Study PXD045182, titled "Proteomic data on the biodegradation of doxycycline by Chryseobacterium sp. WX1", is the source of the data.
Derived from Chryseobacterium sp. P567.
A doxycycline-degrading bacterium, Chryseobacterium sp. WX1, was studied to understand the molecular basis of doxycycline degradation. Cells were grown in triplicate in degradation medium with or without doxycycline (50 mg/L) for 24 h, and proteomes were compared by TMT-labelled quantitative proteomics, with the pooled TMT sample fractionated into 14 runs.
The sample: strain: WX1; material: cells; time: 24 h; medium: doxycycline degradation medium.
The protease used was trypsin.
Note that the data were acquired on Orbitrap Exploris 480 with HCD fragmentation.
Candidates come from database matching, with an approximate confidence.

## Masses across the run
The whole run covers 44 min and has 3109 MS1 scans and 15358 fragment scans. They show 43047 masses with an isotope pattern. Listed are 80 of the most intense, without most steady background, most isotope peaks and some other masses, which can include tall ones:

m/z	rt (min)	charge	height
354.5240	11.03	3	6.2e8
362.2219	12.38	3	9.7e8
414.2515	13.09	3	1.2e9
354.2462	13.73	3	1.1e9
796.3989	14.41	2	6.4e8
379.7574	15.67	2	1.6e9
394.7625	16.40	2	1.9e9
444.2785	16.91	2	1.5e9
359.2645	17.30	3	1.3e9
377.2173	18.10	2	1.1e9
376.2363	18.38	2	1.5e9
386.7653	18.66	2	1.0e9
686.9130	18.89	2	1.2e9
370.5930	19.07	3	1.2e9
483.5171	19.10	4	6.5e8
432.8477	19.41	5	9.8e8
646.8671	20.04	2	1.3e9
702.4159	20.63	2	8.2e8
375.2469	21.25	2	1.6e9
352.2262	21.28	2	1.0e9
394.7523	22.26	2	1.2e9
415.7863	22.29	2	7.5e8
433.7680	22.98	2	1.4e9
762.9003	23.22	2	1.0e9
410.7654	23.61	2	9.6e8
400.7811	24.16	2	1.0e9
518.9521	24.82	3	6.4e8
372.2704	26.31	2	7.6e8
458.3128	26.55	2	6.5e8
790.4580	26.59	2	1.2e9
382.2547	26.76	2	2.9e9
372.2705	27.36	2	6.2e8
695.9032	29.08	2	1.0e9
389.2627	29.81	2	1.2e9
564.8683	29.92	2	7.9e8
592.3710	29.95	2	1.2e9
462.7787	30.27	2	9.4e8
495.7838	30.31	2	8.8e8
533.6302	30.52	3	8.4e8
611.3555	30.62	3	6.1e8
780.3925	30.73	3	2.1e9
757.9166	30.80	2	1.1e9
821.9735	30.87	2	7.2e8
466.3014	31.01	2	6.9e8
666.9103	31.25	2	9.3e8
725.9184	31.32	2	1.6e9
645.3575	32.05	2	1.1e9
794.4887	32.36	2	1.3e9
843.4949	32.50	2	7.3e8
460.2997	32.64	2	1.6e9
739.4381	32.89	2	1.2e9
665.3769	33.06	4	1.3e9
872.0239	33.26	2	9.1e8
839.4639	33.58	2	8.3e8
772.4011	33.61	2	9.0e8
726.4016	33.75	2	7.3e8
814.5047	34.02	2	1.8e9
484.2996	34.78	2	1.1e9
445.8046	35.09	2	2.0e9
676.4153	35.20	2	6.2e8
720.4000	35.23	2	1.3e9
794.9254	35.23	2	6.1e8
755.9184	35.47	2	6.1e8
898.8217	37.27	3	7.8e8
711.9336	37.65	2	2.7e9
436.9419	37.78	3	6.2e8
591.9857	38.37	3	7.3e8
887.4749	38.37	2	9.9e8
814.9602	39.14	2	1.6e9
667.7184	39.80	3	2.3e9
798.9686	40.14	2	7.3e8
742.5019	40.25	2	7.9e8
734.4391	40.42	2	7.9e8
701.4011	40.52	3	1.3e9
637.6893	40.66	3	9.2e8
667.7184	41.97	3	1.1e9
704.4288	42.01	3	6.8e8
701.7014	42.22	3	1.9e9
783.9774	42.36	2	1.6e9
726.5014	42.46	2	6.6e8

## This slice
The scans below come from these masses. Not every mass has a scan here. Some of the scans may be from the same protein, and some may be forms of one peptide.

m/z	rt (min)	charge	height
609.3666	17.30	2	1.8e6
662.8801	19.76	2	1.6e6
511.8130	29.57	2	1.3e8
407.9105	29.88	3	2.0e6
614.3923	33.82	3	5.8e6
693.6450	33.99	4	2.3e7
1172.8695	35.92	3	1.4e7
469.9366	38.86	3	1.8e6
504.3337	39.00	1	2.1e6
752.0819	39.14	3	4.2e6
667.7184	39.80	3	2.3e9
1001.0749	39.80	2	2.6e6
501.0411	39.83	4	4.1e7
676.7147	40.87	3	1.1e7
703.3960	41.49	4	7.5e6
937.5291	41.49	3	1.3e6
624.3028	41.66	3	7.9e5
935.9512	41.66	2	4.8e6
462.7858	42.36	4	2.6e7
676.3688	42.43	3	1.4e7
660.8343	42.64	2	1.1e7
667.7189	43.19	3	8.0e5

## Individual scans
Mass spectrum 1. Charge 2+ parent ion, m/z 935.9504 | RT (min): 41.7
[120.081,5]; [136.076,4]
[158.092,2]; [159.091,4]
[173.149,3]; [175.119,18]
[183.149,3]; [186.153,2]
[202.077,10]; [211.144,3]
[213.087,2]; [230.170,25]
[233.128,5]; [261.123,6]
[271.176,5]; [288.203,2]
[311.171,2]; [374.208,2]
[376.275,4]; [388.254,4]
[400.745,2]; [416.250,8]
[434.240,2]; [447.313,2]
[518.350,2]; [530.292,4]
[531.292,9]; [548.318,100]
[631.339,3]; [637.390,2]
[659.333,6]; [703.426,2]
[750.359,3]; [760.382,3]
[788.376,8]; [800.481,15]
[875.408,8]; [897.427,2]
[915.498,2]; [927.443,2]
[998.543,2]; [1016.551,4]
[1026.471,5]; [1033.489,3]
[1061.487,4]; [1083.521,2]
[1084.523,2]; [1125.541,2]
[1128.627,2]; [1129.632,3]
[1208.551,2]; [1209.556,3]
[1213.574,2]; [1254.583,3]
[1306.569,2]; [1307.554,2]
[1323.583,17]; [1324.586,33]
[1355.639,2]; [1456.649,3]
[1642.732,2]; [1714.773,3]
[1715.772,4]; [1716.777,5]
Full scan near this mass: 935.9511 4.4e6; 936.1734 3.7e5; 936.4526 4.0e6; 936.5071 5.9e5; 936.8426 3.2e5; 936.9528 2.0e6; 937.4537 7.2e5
Rank 1: (+229.16)-WNEESWFDPYLR (99%)
From: OmpA family protein (EU348_11990, A0A411DNB2, Chryseobacterium indologenes)
Fragment annotation: imm F 120.081, imm Y 136.076, y1-NH3 158.092, imm W 159.091, y1 175.119, int. DP 213.087, whole tag 230.170, int. PY-CO 233.128, int. PY 261.123, y2-NH3 271.176, y2 288.203, int. PYL 374.208, a1 388.254, b1 416.250, y3-NH3 434.240, b2 530.292, y4-NH3 531.292, y4 548.318, a3 631.339, b3 659.333, a4 760.382, b4 788.376, b5 875.408, precursor-NH3²⁺ 927.443, a6 1033.489, b6 1061.487, y8 1083.521, y8 13C 1084.523, b7 1208.551, b7 13C 1209.556, b8 1323.583, y10-NH3 1324.586

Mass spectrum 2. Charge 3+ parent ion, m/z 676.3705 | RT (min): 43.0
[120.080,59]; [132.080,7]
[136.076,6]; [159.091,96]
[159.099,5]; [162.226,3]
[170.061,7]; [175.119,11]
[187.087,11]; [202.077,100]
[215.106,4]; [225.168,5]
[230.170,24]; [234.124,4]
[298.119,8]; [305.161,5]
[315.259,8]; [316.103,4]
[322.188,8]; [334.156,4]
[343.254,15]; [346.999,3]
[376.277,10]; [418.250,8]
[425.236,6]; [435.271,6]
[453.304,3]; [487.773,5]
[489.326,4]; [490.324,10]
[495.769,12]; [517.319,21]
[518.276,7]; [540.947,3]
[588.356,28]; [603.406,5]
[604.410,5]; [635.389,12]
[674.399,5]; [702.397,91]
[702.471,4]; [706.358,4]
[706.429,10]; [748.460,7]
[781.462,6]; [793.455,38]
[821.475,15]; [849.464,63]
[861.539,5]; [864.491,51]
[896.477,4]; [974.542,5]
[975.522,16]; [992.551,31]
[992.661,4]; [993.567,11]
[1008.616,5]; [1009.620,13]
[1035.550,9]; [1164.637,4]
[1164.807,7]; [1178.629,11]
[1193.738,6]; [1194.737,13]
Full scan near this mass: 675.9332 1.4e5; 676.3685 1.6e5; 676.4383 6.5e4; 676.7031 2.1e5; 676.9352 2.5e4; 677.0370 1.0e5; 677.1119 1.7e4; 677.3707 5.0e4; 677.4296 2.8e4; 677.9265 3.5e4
Rank 1: (+229.16)-STVANFWQASASILFR (99%)
From: OmpA family protein (EU348_11990, A0A411DNB2, Chryseobacterium indologenes)
Fragment annotation: imm F 120.080, imm W 159.091, y1 175.119, whole tag 230.170, y2-NH3 305.161, y2 322.188, int. FW 334.156, b2 418.250, y3 435.271, y9-H2O²⁺ 487.773, a3 489.326, b3 517.319, b4 588.356, y5 635.389, a5 674.399, b5 702.397, y6 706.429, y7 793.455, a6 821.475, b6 849.464, y8 864.491, y9-H2O 974.542, y9-NH3 975.522, y9 992.551, b7 1035.550, y10 1178.629

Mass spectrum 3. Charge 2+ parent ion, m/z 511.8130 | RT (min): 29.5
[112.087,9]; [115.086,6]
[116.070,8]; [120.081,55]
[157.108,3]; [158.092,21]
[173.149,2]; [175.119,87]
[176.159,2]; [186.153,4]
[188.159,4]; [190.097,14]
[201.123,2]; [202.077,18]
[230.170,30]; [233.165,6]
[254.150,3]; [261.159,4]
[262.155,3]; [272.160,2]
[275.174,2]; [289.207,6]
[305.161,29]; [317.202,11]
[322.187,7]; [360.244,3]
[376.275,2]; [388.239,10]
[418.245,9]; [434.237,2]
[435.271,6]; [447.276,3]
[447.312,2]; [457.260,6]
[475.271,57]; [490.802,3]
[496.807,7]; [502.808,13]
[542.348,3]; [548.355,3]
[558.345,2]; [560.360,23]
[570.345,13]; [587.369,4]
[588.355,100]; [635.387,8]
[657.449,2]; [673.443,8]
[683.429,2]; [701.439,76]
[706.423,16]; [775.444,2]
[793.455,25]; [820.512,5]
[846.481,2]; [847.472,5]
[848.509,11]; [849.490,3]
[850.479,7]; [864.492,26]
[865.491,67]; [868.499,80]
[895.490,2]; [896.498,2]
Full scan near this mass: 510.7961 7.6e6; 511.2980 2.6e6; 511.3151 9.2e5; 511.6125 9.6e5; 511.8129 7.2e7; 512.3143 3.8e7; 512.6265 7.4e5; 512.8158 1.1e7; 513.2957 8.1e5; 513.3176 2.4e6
Relative to scan 2, the neutral mass is about 1004.48 Da lighter. The peaks in common include scan 2's y1, y2, y3, y5 and y6.
Rank 1: (+229.16)-SASILFR (99%)
From: OmpA family protein (EU348_11990, A0A411DNB2, Chryseobacterium indologenes)
Fragment annotation: imm R-NH3 112.087, imm F 120.081, y1-H2O 157.108, y1-NH3 158.092, y1 175.119, int. SI 201.123, whole tag 230.170, int. LF-CO 233.165, int. ASI-H2O 254.150, int. LF 261.159, int. ASI 272.160, a1 289.207, y2-NH3 305.161, b1 317.202, y2 322.187, a2 360.244, b2 388.239, y3-NH3 418.245, y3 435.271, a3 447.276, b3-H2O 457.260, b3 475.271, precursor-H2O²⁺ 502.808, y4 548.355, a4 560.360, b4-H2O 570.345, b4 588.355, y5 635.387, a5 673.443, b5-H2O 683.429, b5 701.439, y6 706.423, a6 820.512, b6 848.509

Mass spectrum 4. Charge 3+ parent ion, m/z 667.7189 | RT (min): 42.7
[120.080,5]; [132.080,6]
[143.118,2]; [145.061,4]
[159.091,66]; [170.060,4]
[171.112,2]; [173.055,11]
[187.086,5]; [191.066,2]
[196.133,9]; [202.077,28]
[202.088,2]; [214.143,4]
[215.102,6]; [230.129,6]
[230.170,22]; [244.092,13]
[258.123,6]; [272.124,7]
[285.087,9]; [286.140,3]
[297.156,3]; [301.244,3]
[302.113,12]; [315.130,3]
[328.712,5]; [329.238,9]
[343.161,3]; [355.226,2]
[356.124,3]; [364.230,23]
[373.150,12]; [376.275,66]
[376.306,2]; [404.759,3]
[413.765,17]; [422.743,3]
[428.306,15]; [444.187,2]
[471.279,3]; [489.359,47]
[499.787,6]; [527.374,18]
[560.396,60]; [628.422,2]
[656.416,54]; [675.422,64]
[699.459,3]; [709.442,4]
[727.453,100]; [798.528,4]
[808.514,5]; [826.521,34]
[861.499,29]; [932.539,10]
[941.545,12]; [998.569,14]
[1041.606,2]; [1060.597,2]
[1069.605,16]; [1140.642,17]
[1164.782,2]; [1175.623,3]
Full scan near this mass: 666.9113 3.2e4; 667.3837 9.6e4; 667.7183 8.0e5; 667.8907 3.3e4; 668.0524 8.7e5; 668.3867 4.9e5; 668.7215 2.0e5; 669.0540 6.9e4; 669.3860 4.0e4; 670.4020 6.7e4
Rank 1: (+229.16)-VVVEAVN(+0.98)GAAWDALK(+229.16) (99%)
From: OmpA family protein (EU348_11990, A0A411DNB2, Chryseobacterium indologenes)
Fragment annotation: int. AV-CO 143.118, int. N(+0.98)G-CO 145.061, imm W 159.091, int. AV 171.112, int. N(+0.98)G 173.055, int. VN(+0.98) 215.102, int. AW-CO 230.129, whole tag 230.170, int. N(+0.98)GA 244.092, int. AW 258.123, int. VN(+0.98)G 272.124, int. AVN(+0.98) 286.140, a1 301.244, int. WD 302.113, int. N(+0.98)GAA 315.130, b1 329.238, int. AVN(+0.98)G 343.161, int. AWD 373.150, y1 376.275, y5-NH3²⁺ 422.743, b2 428.306, int. AAWD 444.187, y2 489.359, b3 527.374, y3 560.396, a4 628.422, b4 656.416, y4 675.422, a5 699.459, b5-H2O 709.442, b5 727.453, a6 798.528, b6-H2O 808.514, b6 826.521, y5 861.499, y6 932.539, b7 941.545, b8 998.569, a9 1041.606, y8 1060.597, b9 1069.605, b10 1140.642, y9 1175.623

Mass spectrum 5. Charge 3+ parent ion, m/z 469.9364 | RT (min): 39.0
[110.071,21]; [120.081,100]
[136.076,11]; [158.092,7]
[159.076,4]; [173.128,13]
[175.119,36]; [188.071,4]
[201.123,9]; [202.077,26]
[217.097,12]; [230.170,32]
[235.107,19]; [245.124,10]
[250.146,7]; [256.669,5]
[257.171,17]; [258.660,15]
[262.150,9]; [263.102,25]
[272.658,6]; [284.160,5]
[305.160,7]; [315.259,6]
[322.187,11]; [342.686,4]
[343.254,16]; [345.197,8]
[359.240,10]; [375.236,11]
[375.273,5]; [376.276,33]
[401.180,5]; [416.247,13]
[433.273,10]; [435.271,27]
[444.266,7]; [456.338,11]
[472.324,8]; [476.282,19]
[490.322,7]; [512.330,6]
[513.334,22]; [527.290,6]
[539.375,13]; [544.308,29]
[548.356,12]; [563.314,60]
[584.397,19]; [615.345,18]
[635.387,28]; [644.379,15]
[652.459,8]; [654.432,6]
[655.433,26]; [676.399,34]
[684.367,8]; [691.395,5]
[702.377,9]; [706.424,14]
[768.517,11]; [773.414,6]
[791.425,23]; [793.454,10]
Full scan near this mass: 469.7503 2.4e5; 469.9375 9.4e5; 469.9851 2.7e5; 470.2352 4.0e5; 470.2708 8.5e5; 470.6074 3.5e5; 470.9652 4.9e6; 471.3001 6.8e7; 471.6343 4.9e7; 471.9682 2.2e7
Against scan 3, this peptide measures about 385.18 Da heavier. Recurring here: scan 3's y1, y2, y3, y4, y5 and y6. Shifted by that mass: scan 3's b1 to 702.377 (b4 here), b2 to 773.414 (b5 here).
Rank 1: (+229.16)-WQASASILFR (99%)
From: OmpA family protein (EU348_11990, A0A411DNB2, Chryseobacterium indologenes)
Fragment annotation: imm F 120.081, y1-NH3 158.092, y1 175.119, whole tag 230.170, y2-NH3 305.160, y2 322.187, b1 416.247, y3 435.271, b2 544.308, y4 548.356, b3 615.345, y5 635.387, b4-H2O 684.367, b4 702.377, y6 706.424, b5 773.414, y7 793.454

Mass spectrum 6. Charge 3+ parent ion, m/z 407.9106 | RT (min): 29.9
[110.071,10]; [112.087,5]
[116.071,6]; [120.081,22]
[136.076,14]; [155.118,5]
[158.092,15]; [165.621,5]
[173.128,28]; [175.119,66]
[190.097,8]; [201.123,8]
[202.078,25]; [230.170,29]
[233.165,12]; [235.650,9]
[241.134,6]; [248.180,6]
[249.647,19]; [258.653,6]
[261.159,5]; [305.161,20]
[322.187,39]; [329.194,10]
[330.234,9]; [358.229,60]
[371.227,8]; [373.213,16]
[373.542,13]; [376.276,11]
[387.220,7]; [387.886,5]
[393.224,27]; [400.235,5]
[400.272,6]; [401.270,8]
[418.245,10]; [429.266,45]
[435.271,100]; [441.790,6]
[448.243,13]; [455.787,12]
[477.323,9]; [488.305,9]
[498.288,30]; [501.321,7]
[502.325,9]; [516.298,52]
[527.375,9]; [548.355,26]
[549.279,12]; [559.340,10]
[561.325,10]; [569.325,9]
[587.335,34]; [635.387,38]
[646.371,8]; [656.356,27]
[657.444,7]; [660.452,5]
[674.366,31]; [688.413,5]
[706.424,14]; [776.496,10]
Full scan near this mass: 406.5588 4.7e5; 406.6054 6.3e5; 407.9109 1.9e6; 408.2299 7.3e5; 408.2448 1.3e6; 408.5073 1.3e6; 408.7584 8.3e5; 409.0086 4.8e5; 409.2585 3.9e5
Relative to scan 5, this peptide measures about 186.08 Da lighter. The peaks in common include that scan's y1, y2, y3, y4, y5 and y6. Shifted by that mass: scan 5's b2 to 358.229 (b1 here), b3 to 429.266 (b2 here), b4 to 516.298 (b3 here), b5 to 587.335 (b4 here).
Rank 1: (+229.16)-QASASILFR (99%)
From: OmpA family protein (EU348_11990, A0A411DNB2, Chryseobacterium indologenes)
Fragment annotation: imm R-NH3 112.087, imm F 120.081, y1-NH3 158.092, int. SI-CO 173.128, y1 175.119, int. SI 201.123, whole tag 230.170, int. LF-CO 233.165, int. LF 261.159, y2-NH3 305.161, y2 322.187, a1 330.234, b1 358.229, a2 401.270, y3-NH3 418.245, b2 429.266, y3 435.271, a3 488.305, b3-H2O 498.288, b3 516.298, y4 548.355, a4 559.340, b4-H2O 569.325, b4 587.335, y5 635.387, a5 646.371, b5-H2O 656.356, b5 674.366, y6-H2O 688.413, y6 706.424

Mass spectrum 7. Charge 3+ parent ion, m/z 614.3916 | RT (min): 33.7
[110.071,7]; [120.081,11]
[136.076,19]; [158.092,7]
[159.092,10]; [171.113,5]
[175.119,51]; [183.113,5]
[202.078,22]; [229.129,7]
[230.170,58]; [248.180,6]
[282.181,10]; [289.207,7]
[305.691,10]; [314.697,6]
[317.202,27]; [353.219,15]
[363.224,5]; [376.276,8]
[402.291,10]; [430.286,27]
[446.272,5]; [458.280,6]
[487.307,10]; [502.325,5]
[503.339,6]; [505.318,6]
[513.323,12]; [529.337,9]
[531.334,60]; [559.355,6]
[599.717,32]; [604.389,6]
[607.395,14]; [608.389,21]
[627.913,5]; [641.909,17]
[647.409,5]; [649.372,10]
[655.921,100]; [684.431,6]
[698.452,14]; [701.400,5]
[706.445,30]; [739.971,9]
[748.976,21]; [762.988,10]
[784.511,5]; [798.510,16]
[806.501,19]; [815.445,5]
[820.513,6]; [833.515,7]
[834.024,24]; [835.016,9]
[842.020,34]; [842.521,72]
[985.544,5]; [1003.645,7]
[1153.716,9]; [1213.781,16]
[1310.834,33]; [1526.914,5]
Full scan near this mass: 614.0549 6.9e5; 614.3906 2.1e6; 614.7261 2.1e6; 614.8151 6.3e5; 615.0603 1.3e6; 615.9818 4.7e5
Rank 1: (+229.16)-SITPPLSK(+229.16)LTVAR (99%)
From: OmpA family protein (EU348_11990, A0A411DNB2, Chryseobacterium indologenes)
Fragment annotation: y1-NH3 158.092, int. VA 171.113, y1 175.119, y2-NH3 229.129, whole tag 230.170, a1 289.207, b1 317.202, a2 402.291, b2 430.286, y4 446.272, y7²⁺ 502.325, a3 503.339, b3-H2O 513.323, b3 531.334, y5 559.355, y9²⁺ 607.395, precursor-H2O³⁺ 608.389, b8²⁺ 641.909, y10-NH3²⁺ 647.409, y10²⁺ 655.921, b9²⁺ 698.452, y11²⁺ 706.445, b10-H2O²⁺ 739.971, b10²⁺ 748.976, y12²⁺ 762.988, b11²⁺ 798.510, b6-H2O 820.513, b12²⁺ 834.024, y7 1003.645, y9 1213.781, y10 1310.834

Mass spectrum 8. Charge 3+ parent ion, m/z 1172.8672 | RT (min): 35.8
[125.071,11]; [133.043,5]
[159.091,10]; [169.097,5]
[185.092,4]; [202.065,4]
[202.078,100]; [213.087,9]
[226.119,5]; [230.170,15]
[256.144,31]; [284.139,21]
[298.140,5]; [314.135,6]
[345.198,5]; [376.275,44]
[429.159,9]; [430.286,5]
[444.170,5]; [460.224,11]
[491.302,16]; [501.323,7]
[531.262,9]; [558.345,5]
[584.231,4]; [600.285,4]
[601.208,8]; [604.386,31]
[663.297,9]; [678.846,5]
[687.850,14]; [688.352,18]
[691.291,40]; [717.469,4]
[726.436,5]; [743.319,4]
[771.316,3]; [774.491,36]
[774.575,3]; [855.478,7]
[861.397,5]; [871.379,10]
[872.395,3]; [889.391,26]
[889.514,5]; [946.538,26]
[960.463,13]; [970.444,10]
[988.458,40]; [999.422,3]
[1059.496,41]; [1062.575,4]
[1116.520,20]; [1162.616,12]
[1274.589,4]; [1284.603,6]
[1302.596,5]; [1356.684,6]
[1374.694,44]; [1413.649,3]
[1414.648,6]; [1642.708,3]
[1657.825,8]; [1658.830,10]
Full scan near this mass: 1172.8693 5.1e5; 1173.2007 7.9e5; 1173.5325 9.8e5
Rank 1: (+229.16)-DDAC(+57.02)PTVAGPAENN(+0.98)GC(+57.02)PWPDTDGDGILDK(+229.16) (75%) or (+229.16)-DDAC(+57.02)PTVAGPAEN(+0.98)NGC(+57.02)PWPDTDGDGILDK(+229.16) (10%)
From: OmpA family protein (EU348_11990, A0A411DNB2, Chryseobacterium indologenes)
Fragment annotation for the first candidate: imm C(cam) 133.043, imm W 159.091, int. PA 169.097, int. PD-CO 185.092, int. PD 213.087, int. AGP 226.119, whole tag 230.170, int. PW-CO 256.144, int. PW 284.139, int. PAE 298.140, int. PDT 314.135, b1 345.198, y1 376.275, int. PDTD 429.159, int. C(+57.02)PW 444.170, b2 460.224, y2 491.302, b3 531.262, int. PAENN(+0.98)G 584.231, int. PDTDGD 601.208, y3 604.386, a4 663.297, y11-H2O²⁺ 678.846, y11²⁺ 687.850, y11²⁺ 13C 688.352, b4 691.291, y4 717.469, y5 774.491, a6 861.397, b6-H2O 871.379, b6 889.391, y6 889.514, y7 946.538, a7 960.463, b7-H2O 970.444, b7 988.458, b8 1059.496, b9 1116.520, y9 1162.616, b11 1284.603, y11-H2O 1356.684, y11 1374.694, b12 1413.649, b14 1642.708, y13 1657.825, y13 13C 1658.830

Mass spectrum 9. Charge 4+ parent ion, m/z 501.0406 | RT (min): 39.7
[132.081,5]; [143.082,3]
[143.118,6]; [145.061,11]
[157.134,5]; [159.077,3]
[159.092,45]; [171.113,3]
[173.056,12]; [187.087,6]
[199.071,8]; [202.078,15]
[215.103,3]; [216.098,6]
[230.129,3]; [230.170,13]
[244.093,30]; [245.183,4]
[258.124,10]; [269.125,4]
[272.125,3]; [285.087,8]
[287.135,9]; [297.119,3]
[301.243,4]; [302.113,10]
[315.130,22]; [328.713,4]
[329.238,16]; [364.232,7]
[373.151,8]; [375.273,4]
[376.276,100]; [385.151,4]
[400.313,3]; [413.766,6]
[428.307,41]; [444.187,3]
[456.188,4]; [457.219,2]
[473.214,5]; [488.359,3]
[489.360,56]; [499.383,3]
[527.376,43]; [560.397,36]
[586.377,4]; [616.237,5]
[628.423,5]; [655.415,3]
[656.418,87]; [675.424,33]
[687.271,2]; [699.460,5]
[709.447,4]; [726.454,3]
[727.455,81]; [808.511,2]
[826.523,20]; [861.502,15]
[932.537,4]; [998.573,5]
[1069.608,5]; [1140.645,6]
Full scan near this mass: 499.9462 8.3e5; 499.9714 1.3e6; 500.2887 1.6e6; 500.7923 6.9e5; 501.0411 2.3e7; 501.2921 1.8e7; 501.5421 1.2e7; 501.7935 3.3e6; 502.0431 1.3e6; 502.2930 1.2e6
Same neutral mass as scan 4, in a different charge state, but 3 min earlier. The peaks in common include that scan's b9, b10, y1, y2, y3, y4, y5 and y6.
Rank 1: (+229.16)-VVVEAVN(+0.98)GAAWDALK(+229.16) (95%)
From: OmpA family protein (EU348_11990, A0A411DNB2, Chryseobacterium indologenes)
Fragment annotation: int. AA 143.082, int. AV-CO 143.118, int. N(+0.98)G-CO 145.061, imm W 159.092, int. AV 171.113, int. N(+0.98)G 173.056, int. VN(+0.98) 215.103, int. AW-CO 230.129, whole tag 230.170, int. N(+0.98)GA 244.093, y2²⁺ 245.183, int. AW 258.124, int. VN(+0.98)G 272.125, a1 301.243, int. WD 302.113, int. N(+0.98)GAA 315.130, b1 329.238, int. AWD 373.151, y1 376.276, a2 400.313, b2 428.307, int. AAWD 444.187, y2 489.360, a3 499.383, b3 527.376, y3 560.397, a4 628.423, b4 656.418, y4 675.424, a5 699.460, b5-H2O 709.447, b5 727.455, b6-H2O 808.511, b6 826.523, y5 861.502, y6 932.537, b8 998.573, b9 1069.608, b10 1140.645

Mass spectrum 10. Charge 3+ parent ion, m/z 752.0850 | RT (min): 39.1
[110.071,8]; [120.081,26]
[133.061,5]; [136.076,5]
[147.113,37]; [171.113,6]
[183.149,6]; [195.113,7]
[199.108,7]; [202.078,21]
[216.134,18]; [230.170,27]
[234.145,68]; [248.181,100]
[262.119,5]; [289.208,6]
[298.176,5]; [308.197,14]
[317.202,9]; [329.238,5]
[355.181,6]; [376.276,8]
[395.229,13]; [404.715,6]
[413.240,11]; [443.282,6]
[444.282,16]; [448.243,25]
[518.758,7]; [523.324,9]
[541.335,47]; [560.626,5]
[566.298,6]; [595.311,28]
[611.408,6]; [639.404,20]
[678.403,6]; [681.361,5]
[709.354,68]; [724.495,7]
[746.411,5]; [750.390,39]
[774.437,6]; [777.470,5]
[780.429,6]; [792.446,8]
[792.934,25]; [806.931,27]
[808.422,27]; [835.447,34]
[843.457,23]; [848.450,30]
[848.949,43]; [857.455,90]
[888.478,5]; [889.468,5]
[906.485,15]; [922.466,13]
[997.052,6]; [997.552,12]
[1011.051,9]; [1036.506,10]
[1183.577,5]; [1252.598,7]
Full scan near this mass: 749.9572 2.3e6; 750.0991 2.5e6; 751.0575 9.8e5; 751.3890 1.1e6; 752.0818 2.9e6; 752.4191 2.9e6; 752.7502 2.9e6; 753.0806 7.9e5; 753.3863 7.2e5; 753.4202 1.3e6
Rank 1: (+229.16)-SMFNVNNFSITPPLSK(+229.16) (99%)
From: OmpA family protein (EU348_11990, A0A411DNB2, Chryseobacterium indologenes)
Fragment annotation: imm F 120.081, whole tag 230.170, a1 289.208, int. PLS 298.176, int. PPL 308.197, b1 317.202, y1 376.276, int. PPLS 395.229, b2 448.243, b3 595.311, a4 681.361, b4 709.354, precursor-NH3³⁺ 746.411, a5 780.429, b5 808.422, b6 922.466, b7 1036.506, b8 1183.577, b9-H2O 1252.598

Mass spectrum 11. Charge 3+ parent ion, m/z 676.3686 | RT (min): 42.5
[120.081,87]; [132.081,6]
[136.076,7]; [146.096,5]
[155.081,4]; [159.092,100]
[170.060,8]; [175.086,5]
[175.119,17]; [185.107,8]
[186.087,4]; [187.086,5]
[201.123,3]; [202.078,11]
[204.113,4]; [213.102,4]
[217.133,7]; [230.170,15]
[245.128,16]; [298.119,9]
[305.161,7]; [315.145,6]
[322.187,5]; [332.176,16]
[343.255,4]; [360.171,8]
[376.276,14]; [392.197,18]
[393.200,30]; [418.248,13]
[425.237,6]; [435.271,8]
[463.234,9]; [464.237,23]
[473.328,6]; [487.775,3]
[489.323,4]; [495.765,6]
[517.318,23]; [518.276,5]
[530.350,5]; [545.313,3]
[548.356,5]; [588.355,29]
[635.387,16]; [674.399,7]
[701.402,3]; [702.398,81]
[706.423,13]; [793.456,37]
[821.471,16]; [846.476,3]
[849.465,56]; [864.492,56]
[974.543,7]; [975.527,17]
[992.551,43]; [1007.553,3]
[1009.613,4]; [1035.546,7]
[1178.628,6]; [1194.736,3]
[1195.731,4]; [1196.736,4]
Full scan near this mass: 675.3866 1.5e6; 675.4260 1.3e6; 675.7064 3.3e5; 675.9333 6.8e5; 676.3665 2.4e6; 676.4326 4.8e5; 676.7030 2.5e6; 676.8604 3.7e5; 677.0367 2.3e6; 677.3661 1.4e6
The same precursor as scan 2. Shared peaks include that scan's y2, y3, y5, y6, y7, y8, y9 and y10.
Rank 1: (+229.16)-STVANFWQASASILFR (99%)
From: OmpA family protein (EU348_11990, A0A411DNB2, Chryseobacterium indologenes)
Fragment annotation: imm F 120.081, imm W 159.092, y1 175.119, int. AN 186.087, int. TV 201.123, whole tag 230.170, y2-NH3 305.161, int. WQ 315.145, y2 322.187, b2 418.248, y3 435.271, y9-H2O²⁺ 487.775, a3 489.323, b3 517.318, y4 548.356, b4 588.355, y5 635.387, a5 674.399, b5 702.398, y6 706.423, y7 793.456, a6 821.471, y8-H2O 846.476, b6 849.465, y8 864.492, y9-H2O 974.543, y9-NH3 975.527, y9 992.551, a7 1007.553, b7 1035.546, y10 1178.628

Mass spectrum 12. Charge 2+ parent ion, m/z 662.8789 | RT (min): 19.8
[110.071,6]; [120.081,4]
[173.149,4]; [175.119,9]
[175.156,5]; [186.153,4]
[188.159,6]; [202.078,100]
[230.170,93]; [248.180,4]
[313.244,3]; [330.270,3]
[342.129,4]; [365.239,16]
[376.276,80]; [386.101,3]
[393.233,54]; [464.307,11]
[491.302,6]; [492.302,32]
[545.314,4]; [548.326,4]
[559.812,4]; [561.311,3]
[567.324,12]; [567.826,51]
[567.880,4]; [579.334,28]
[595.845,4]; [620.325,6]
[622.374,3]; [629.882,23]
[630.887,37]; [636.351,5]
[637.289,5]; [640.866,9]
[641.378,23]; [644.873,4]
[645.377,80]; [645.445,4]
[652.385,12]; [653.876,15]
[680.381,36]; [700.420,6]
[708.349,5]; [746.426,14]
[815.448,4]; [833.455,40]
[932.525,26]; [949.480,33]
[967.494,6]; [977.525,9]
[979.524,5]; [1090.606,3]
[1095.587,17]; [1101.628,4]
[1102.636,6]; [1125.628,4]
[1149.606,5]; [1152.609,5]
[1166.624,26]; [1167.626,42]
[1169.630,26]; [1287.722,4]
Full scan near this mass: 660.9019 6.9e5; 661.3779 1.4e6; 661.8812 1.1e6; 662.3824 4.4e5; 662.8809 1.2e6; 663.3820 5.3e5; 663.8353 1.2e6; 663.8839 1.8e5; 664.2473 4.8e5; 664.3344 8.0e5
Rank 1: (+229.16)-YVSTPGDK(+229.16) (99%)
From: OmpA family protein (EU348_11990, A0A411DNB2, Chryseobacterium indologenes)
Fragment annotation: whole tag 230.170, a1 365.239, y1 376.276, b1 393.233, a2 464.307, y2 491.302, b2 492.302, y3 548.326, b3 579.334, y4 645.377, a4 652.385, precursor-H2O²⁺ 653.876, b4 680.381, y5 746.426, y6-H2O 815.448, y6 833.455, y7 932.525, b7 949.480

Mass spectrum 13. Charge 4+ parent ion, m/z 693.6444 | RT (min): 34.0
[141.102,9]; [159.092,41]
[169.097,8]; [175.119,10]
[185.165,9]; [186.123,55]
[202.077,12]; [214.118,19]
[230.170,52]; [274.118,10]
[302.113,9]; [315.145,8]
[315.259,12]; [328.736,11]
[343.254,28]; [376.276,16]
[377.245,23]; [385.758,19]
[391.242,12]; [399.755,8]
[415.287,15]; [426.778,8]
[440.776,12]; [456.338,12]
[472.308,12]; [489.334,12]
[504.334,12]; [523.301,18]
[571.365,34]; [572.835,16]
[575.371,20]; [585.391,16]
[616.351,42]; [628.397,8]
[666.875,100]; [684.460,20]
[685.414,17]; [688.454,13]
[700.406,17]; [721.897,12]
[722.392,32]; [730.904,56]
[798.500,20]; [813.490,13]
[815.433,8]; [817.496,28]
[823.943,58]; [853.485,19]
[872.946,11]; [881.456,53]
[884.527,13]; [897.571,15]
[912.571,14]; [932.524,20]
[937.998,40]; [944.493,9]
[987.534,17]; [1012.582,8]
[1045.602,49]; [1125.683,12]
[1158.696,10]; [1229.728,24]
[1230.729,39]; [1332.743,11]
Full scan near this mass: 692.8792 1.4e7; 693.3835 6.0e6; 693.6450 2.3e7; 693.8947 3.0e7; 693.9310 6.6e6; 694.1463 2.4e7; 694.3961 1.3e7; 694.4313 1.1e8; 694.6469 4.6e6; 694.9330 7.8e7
Rank 1: NVGK(+229.16)GLVIDWQTSVGNVENK(+229.16)R (99%)
From: OmpA family protein (EU348_11990, A0A411DNB2, Chryseobacterium indologenes)
Fragment annotation: imm W 159.092, y1 175.119, a2 186.123, b2 214.118, whole tag 230.170, int. DW-CO 274.118, int. DW 302.113, int. WQ 315.145, b6-NH3²⁺ 391.242, b6²⁺ 399.755, int. GK(+229.16) 415.287, b7-NH3²⁺ 440.776, int. NK(+229.16) 472.308, y7²⁺ 523.301, y8²⁺ 572.835, int. GK(+229.16)GL 585.391, y9²⁺ 616.351, b4 628.397, y10²⁺ 666.875, b5 685.414, y11-H2O²⁺ 721.897, y11-NH3²⁺ 722.392, y11²⁺ 730.904, b6 798.500, y12-NH3²⁺ 815.433, y12²⁺ 823.943, y19³⁺ 853.485, y13-NH3²⁺ 872.946, y13²⁺ 881.456, b7 897.571, y14²⁺ 937.998, y15²⁺ 987.534, y7 1045.602, b9 1125.683, y10 1332.743

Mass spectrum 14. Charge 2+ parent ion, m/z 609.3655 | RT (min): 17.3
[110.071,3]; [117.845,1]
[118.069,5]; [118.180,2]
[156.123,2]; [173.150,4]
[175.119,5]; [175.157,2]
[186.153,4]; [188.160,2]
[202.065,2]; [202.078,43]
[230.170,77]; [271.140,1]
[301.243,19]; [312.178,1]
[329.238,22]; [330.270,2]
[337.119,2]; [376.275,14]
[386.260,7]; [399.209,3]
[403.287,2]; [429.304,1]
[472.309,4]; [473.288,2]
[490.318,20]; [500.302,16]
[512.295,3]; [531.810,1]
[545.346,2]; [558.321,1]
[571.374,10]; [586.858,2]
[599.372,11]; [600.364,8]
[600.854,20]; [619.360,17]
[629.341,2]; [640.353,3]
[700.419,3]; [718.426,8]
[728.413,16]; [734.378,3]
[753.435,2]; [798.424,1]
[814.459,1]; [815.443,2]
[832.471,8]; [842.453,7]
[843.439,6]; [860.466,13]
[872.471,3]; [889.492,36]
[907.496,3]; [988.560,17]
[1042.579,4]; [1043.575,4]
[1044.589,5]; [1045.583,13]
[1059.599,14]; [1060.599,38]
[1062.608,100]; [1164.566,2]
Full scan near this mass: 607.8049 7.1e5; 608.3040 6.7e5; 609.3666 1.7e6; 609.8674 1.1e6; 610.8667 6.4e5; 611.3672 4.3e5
Rank 1: (+229.16)-VGNVENK(+229.16) (99%)
From: OmpA family protein (EU348_11990, A0A411DNB2, Chryseobacterium indologenes)
Fragment annotation: whole tag 230.170, int. GNV 271.140, a1 301.243, b1 329.238, y1 376.275, b2 386.260, a3 472.309, y2-NH3 473.288, y2 490.318, b3 500.302, a4 571.374, b4 599.372, precursor-H2O²⁺ 600.364, precursor-NH3²⁺ 600.854, y3 619.360, y4-H2O 700.419, y4 718.426, b5 728.413, y5-H2O 814.459, y5-NH3 815.443, y5 832.471, b6 842.453, y6-NH3 872.471, y6 889.492

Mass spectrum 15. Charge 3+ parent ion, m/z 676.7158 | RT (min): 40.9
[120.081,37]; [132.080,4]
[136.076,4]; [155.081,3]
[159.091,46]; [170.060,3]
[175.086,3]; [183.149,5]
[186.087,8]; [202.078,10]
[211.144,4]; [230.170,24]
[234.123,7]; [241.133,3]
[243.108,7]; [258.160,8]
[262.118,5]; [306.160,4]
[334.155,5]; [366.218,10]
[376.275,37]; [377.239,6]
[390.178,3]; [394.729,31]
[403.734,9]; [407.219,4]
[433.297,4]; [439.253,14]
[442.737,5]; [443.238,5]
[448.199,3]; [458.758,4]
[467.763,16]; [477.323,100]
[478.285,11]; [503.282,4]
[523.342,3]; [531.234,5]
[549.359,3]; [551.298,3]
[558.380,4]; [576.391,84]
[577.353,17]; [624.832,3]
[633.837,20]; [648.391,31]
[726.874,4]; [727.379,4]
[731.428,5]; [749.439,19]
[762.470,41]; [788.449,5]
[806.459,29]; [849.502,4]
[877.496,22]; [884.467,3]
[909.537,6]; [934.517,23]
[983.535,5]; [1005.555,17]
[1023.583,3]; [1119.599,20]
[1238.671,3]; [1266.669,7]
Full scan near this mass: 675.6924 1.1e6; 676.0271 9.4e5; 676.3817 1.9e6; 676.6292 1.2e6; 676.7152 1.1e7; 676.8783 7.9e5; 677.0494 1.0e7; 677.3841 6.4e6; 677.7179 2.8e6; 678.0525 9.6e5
Rank 1: (+229.16)-FTVATGAGANFWVTK(+229.16) (99%)
From: OmpA family protein (EU348_11990, A0A411DNB2, Chryseobacterium indologenes)
Fragment annotation: imm F 120.081, imm W 159.091, int. AN 186.087, whole tag 230.170, int. NF-CO 234.123, int. GAN 243.108, int. NF 262.118, int. FW-CO 306.160, int. FW 334.155, y1 376.275, b1 377.239, int. GANF 390.178, int. NFW 448.199, y2 477.323, b2 478.285, a3 549.359, y3-H2O 558.380, y3 576.391, b3 577.353, b4 648.391, b5-H2O 731.428, b5 749.439, y4 762.470, b6-H2O 788.449, b6 806.459, a7 849.502, b7 877.496, y5 909.537, b8 934.517, b9 1005.555, y6 1023.583, b10 1119.599, a11 1238.671, b11 1266.669

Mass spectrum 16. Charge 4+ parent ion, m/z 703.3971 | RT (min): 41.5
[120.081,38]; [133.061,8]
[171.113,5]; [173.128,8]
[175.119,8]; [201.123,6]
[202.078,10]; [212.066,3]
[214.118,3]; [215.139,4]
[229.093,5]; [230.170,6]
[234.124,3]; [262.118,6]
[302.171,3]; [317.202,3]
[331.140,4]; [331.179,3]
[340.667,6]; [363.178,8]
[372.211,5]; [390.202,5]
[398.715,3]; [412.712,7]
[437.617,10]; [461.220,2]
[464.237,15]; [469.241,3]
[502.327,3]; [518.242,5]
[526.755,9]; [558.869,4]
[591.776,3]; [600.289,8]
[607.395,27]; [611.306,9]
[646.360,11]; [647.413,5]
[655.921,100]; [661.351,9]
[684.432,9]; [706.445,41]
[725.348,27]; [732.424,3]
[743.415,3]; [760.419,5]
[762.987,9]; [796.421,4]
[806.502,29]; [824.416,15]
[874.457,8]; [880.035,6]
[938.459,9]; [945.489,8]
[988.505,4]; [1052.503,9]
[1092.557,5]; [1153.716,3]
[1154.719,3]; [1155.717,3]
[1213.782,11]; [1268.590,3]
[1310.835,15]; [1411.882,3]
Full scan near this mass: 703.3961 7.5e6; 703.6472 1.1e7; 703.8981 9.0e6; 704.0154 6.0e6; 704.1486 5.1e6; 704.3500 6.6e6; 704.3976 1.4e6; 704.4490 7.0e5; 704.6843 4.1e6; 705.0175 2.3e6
Relative to scan 7, the neutral mass is about 969.41 Da heavier. Shared peaks include that scan's y1, y7²⁺, y9, y9²⁺, y10, y10²⁺, y11²⁺ and y12²⁺.
Rank 1: (+229.16)-SM(+15.99)FNVNNFSITPPLSK(+229.16)LTVAR (99%)
From: OmpA family protein (EU348_11990, A0A411DNB2, Chryseobacterium indologenes)
Fragment annotation: imm F 120.081, int. VA 171.113, int. SI-CO 173.128, y1 175.119, int. SI 201.123, int. NV 214.118, int. IT 215.139, int. NN 229.093, whole tag 230.170, int. FN-CO 234.124, int. FN 262.118, int. SIT 302.171, b1 317.202, y10³⁺ 437.617, b2 464.237, y7²⁺ 502.327, y8²⁺ 558.869, y9²⁺ 607.395, b3 611.306, y10-NH3²⁺ 647.413, y10²⁺ 655.921, b4-CH4SO 661.351, y11²⁺ 706.445, b4 725.348, b5-CH4SO 760.419, y12²⁺ 762.987, a5 796.421, y13²⁺ 806.502, b5 824.416, b6-CH4SO 874.457, y14²⁺ 880.035, b6 938.459, b7-CH4SO 988.505, b7 1052.503, y9 1213.782, b9-H2O 1268.590, y10 1310.835, y11 1411.882

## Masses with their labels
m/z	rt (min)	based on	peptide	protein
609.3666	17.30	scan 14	(+229.16)-VGNVENK(+229.16)	OmpA family protein (A0A411DNB2)
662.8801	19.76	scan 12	(+229.16)-YVSTPGDK(+229.16)	OmpA family protein (A0A411DNB2)
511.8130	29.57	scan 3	(+229.16)-SASILFR	OmpA family protein (A0A411DNB2)
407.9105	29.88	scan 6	(+229.16)-QASASILFR	OmpA family protein (A0A411DNB2)
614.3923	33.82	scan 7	(+229.16)-SITPPLSK(+229.16)LTVAR	OmpA family protein (A0A411DNB2)
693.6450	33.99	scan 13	NVGK(+229.16)GLVIDWQTSVGNVENK(+229.16)R	OmpA family protein (A0A411DNB2)
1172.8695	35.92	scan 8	(+229.16)-DDAC(+57.02)PTVAGPAENN(+0.98)GC(+57.02)PWPDTDGDGILDK(+229.16) (uncertain)	OmpA family protein (A0A411DNB2)
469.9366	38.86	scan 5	(+229.16)-WQASASILFR	OmpA family protein (A0A411DNB2)
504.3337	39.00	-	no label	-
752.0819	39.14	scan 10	(+229.16)-SMFNVNNFSITPPLSK(+229.16)	OmpA family protein (A0A411DNB2)
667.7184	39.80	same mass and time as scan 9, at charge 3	(+229.16)-VVVEAVN(+0.98)GAAWDALK(+229.16)	OmpA family protein (A0A411DNB2)
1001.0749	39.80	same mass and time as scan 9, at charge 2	(+229.16)-VVVEAVN(+0.98)GAAWDALK(+229.16)	OmpA family protein (A0A411DNB2)
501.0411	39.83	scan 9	(+229.16)-VVVEAVN(+0.98)GAAWDALK(+229.16)	OmpA family protein (A0A411DNB2)
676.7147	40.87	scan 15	(+229.16)-FTVATGAGANFWVTK(+229.16)	OmpA family protein (A0A411DNB2)
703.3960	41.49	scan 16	(+229.16)-SM(+15.99)FNVNNFSITPPLSK(+229.16)LTVAR	OmpA family protein (A0A411DNB2)
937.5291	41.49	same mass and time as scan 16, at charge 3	(+229.16)-SM(+15.99)FNVNNFSITPPLSK(+229.16)LTVAR	OmpA family protein (A0A411DNB2)
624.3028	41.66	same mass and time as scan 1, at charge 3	(+229.16)-WNEESWFDPYLR	OmpA family protein (A0A411DNB2)
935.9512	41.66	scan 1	(+229.16)-WNEESWFDPYLR	OmpA family protein (A0A411DNB2)
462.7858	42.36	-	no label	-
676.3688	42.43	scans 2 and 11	(+229.16)-STVANFWQASASILFR	OmpA family protein (A0A411DNB2)
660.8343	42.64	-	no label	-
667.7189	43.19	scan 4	(+229.16)-VVVEAVN(+0.98)GAAWDALK(+229.16)	OmpA family protein (A0A411DNB2)

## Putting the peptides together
- Scans 1, 2, 3, 4, 5, 6, 7, 8, 9, 10, 11, 12, 13, 14, 15 and 16: 14 peptides of OmpA family protein (EU348_11990, A0A411DNB2, Chryseobacterium indologenes). These scans cover residues 58-99, 123-134, 179-193, 203-226, 297-325 and 458-472 of its 503 residues.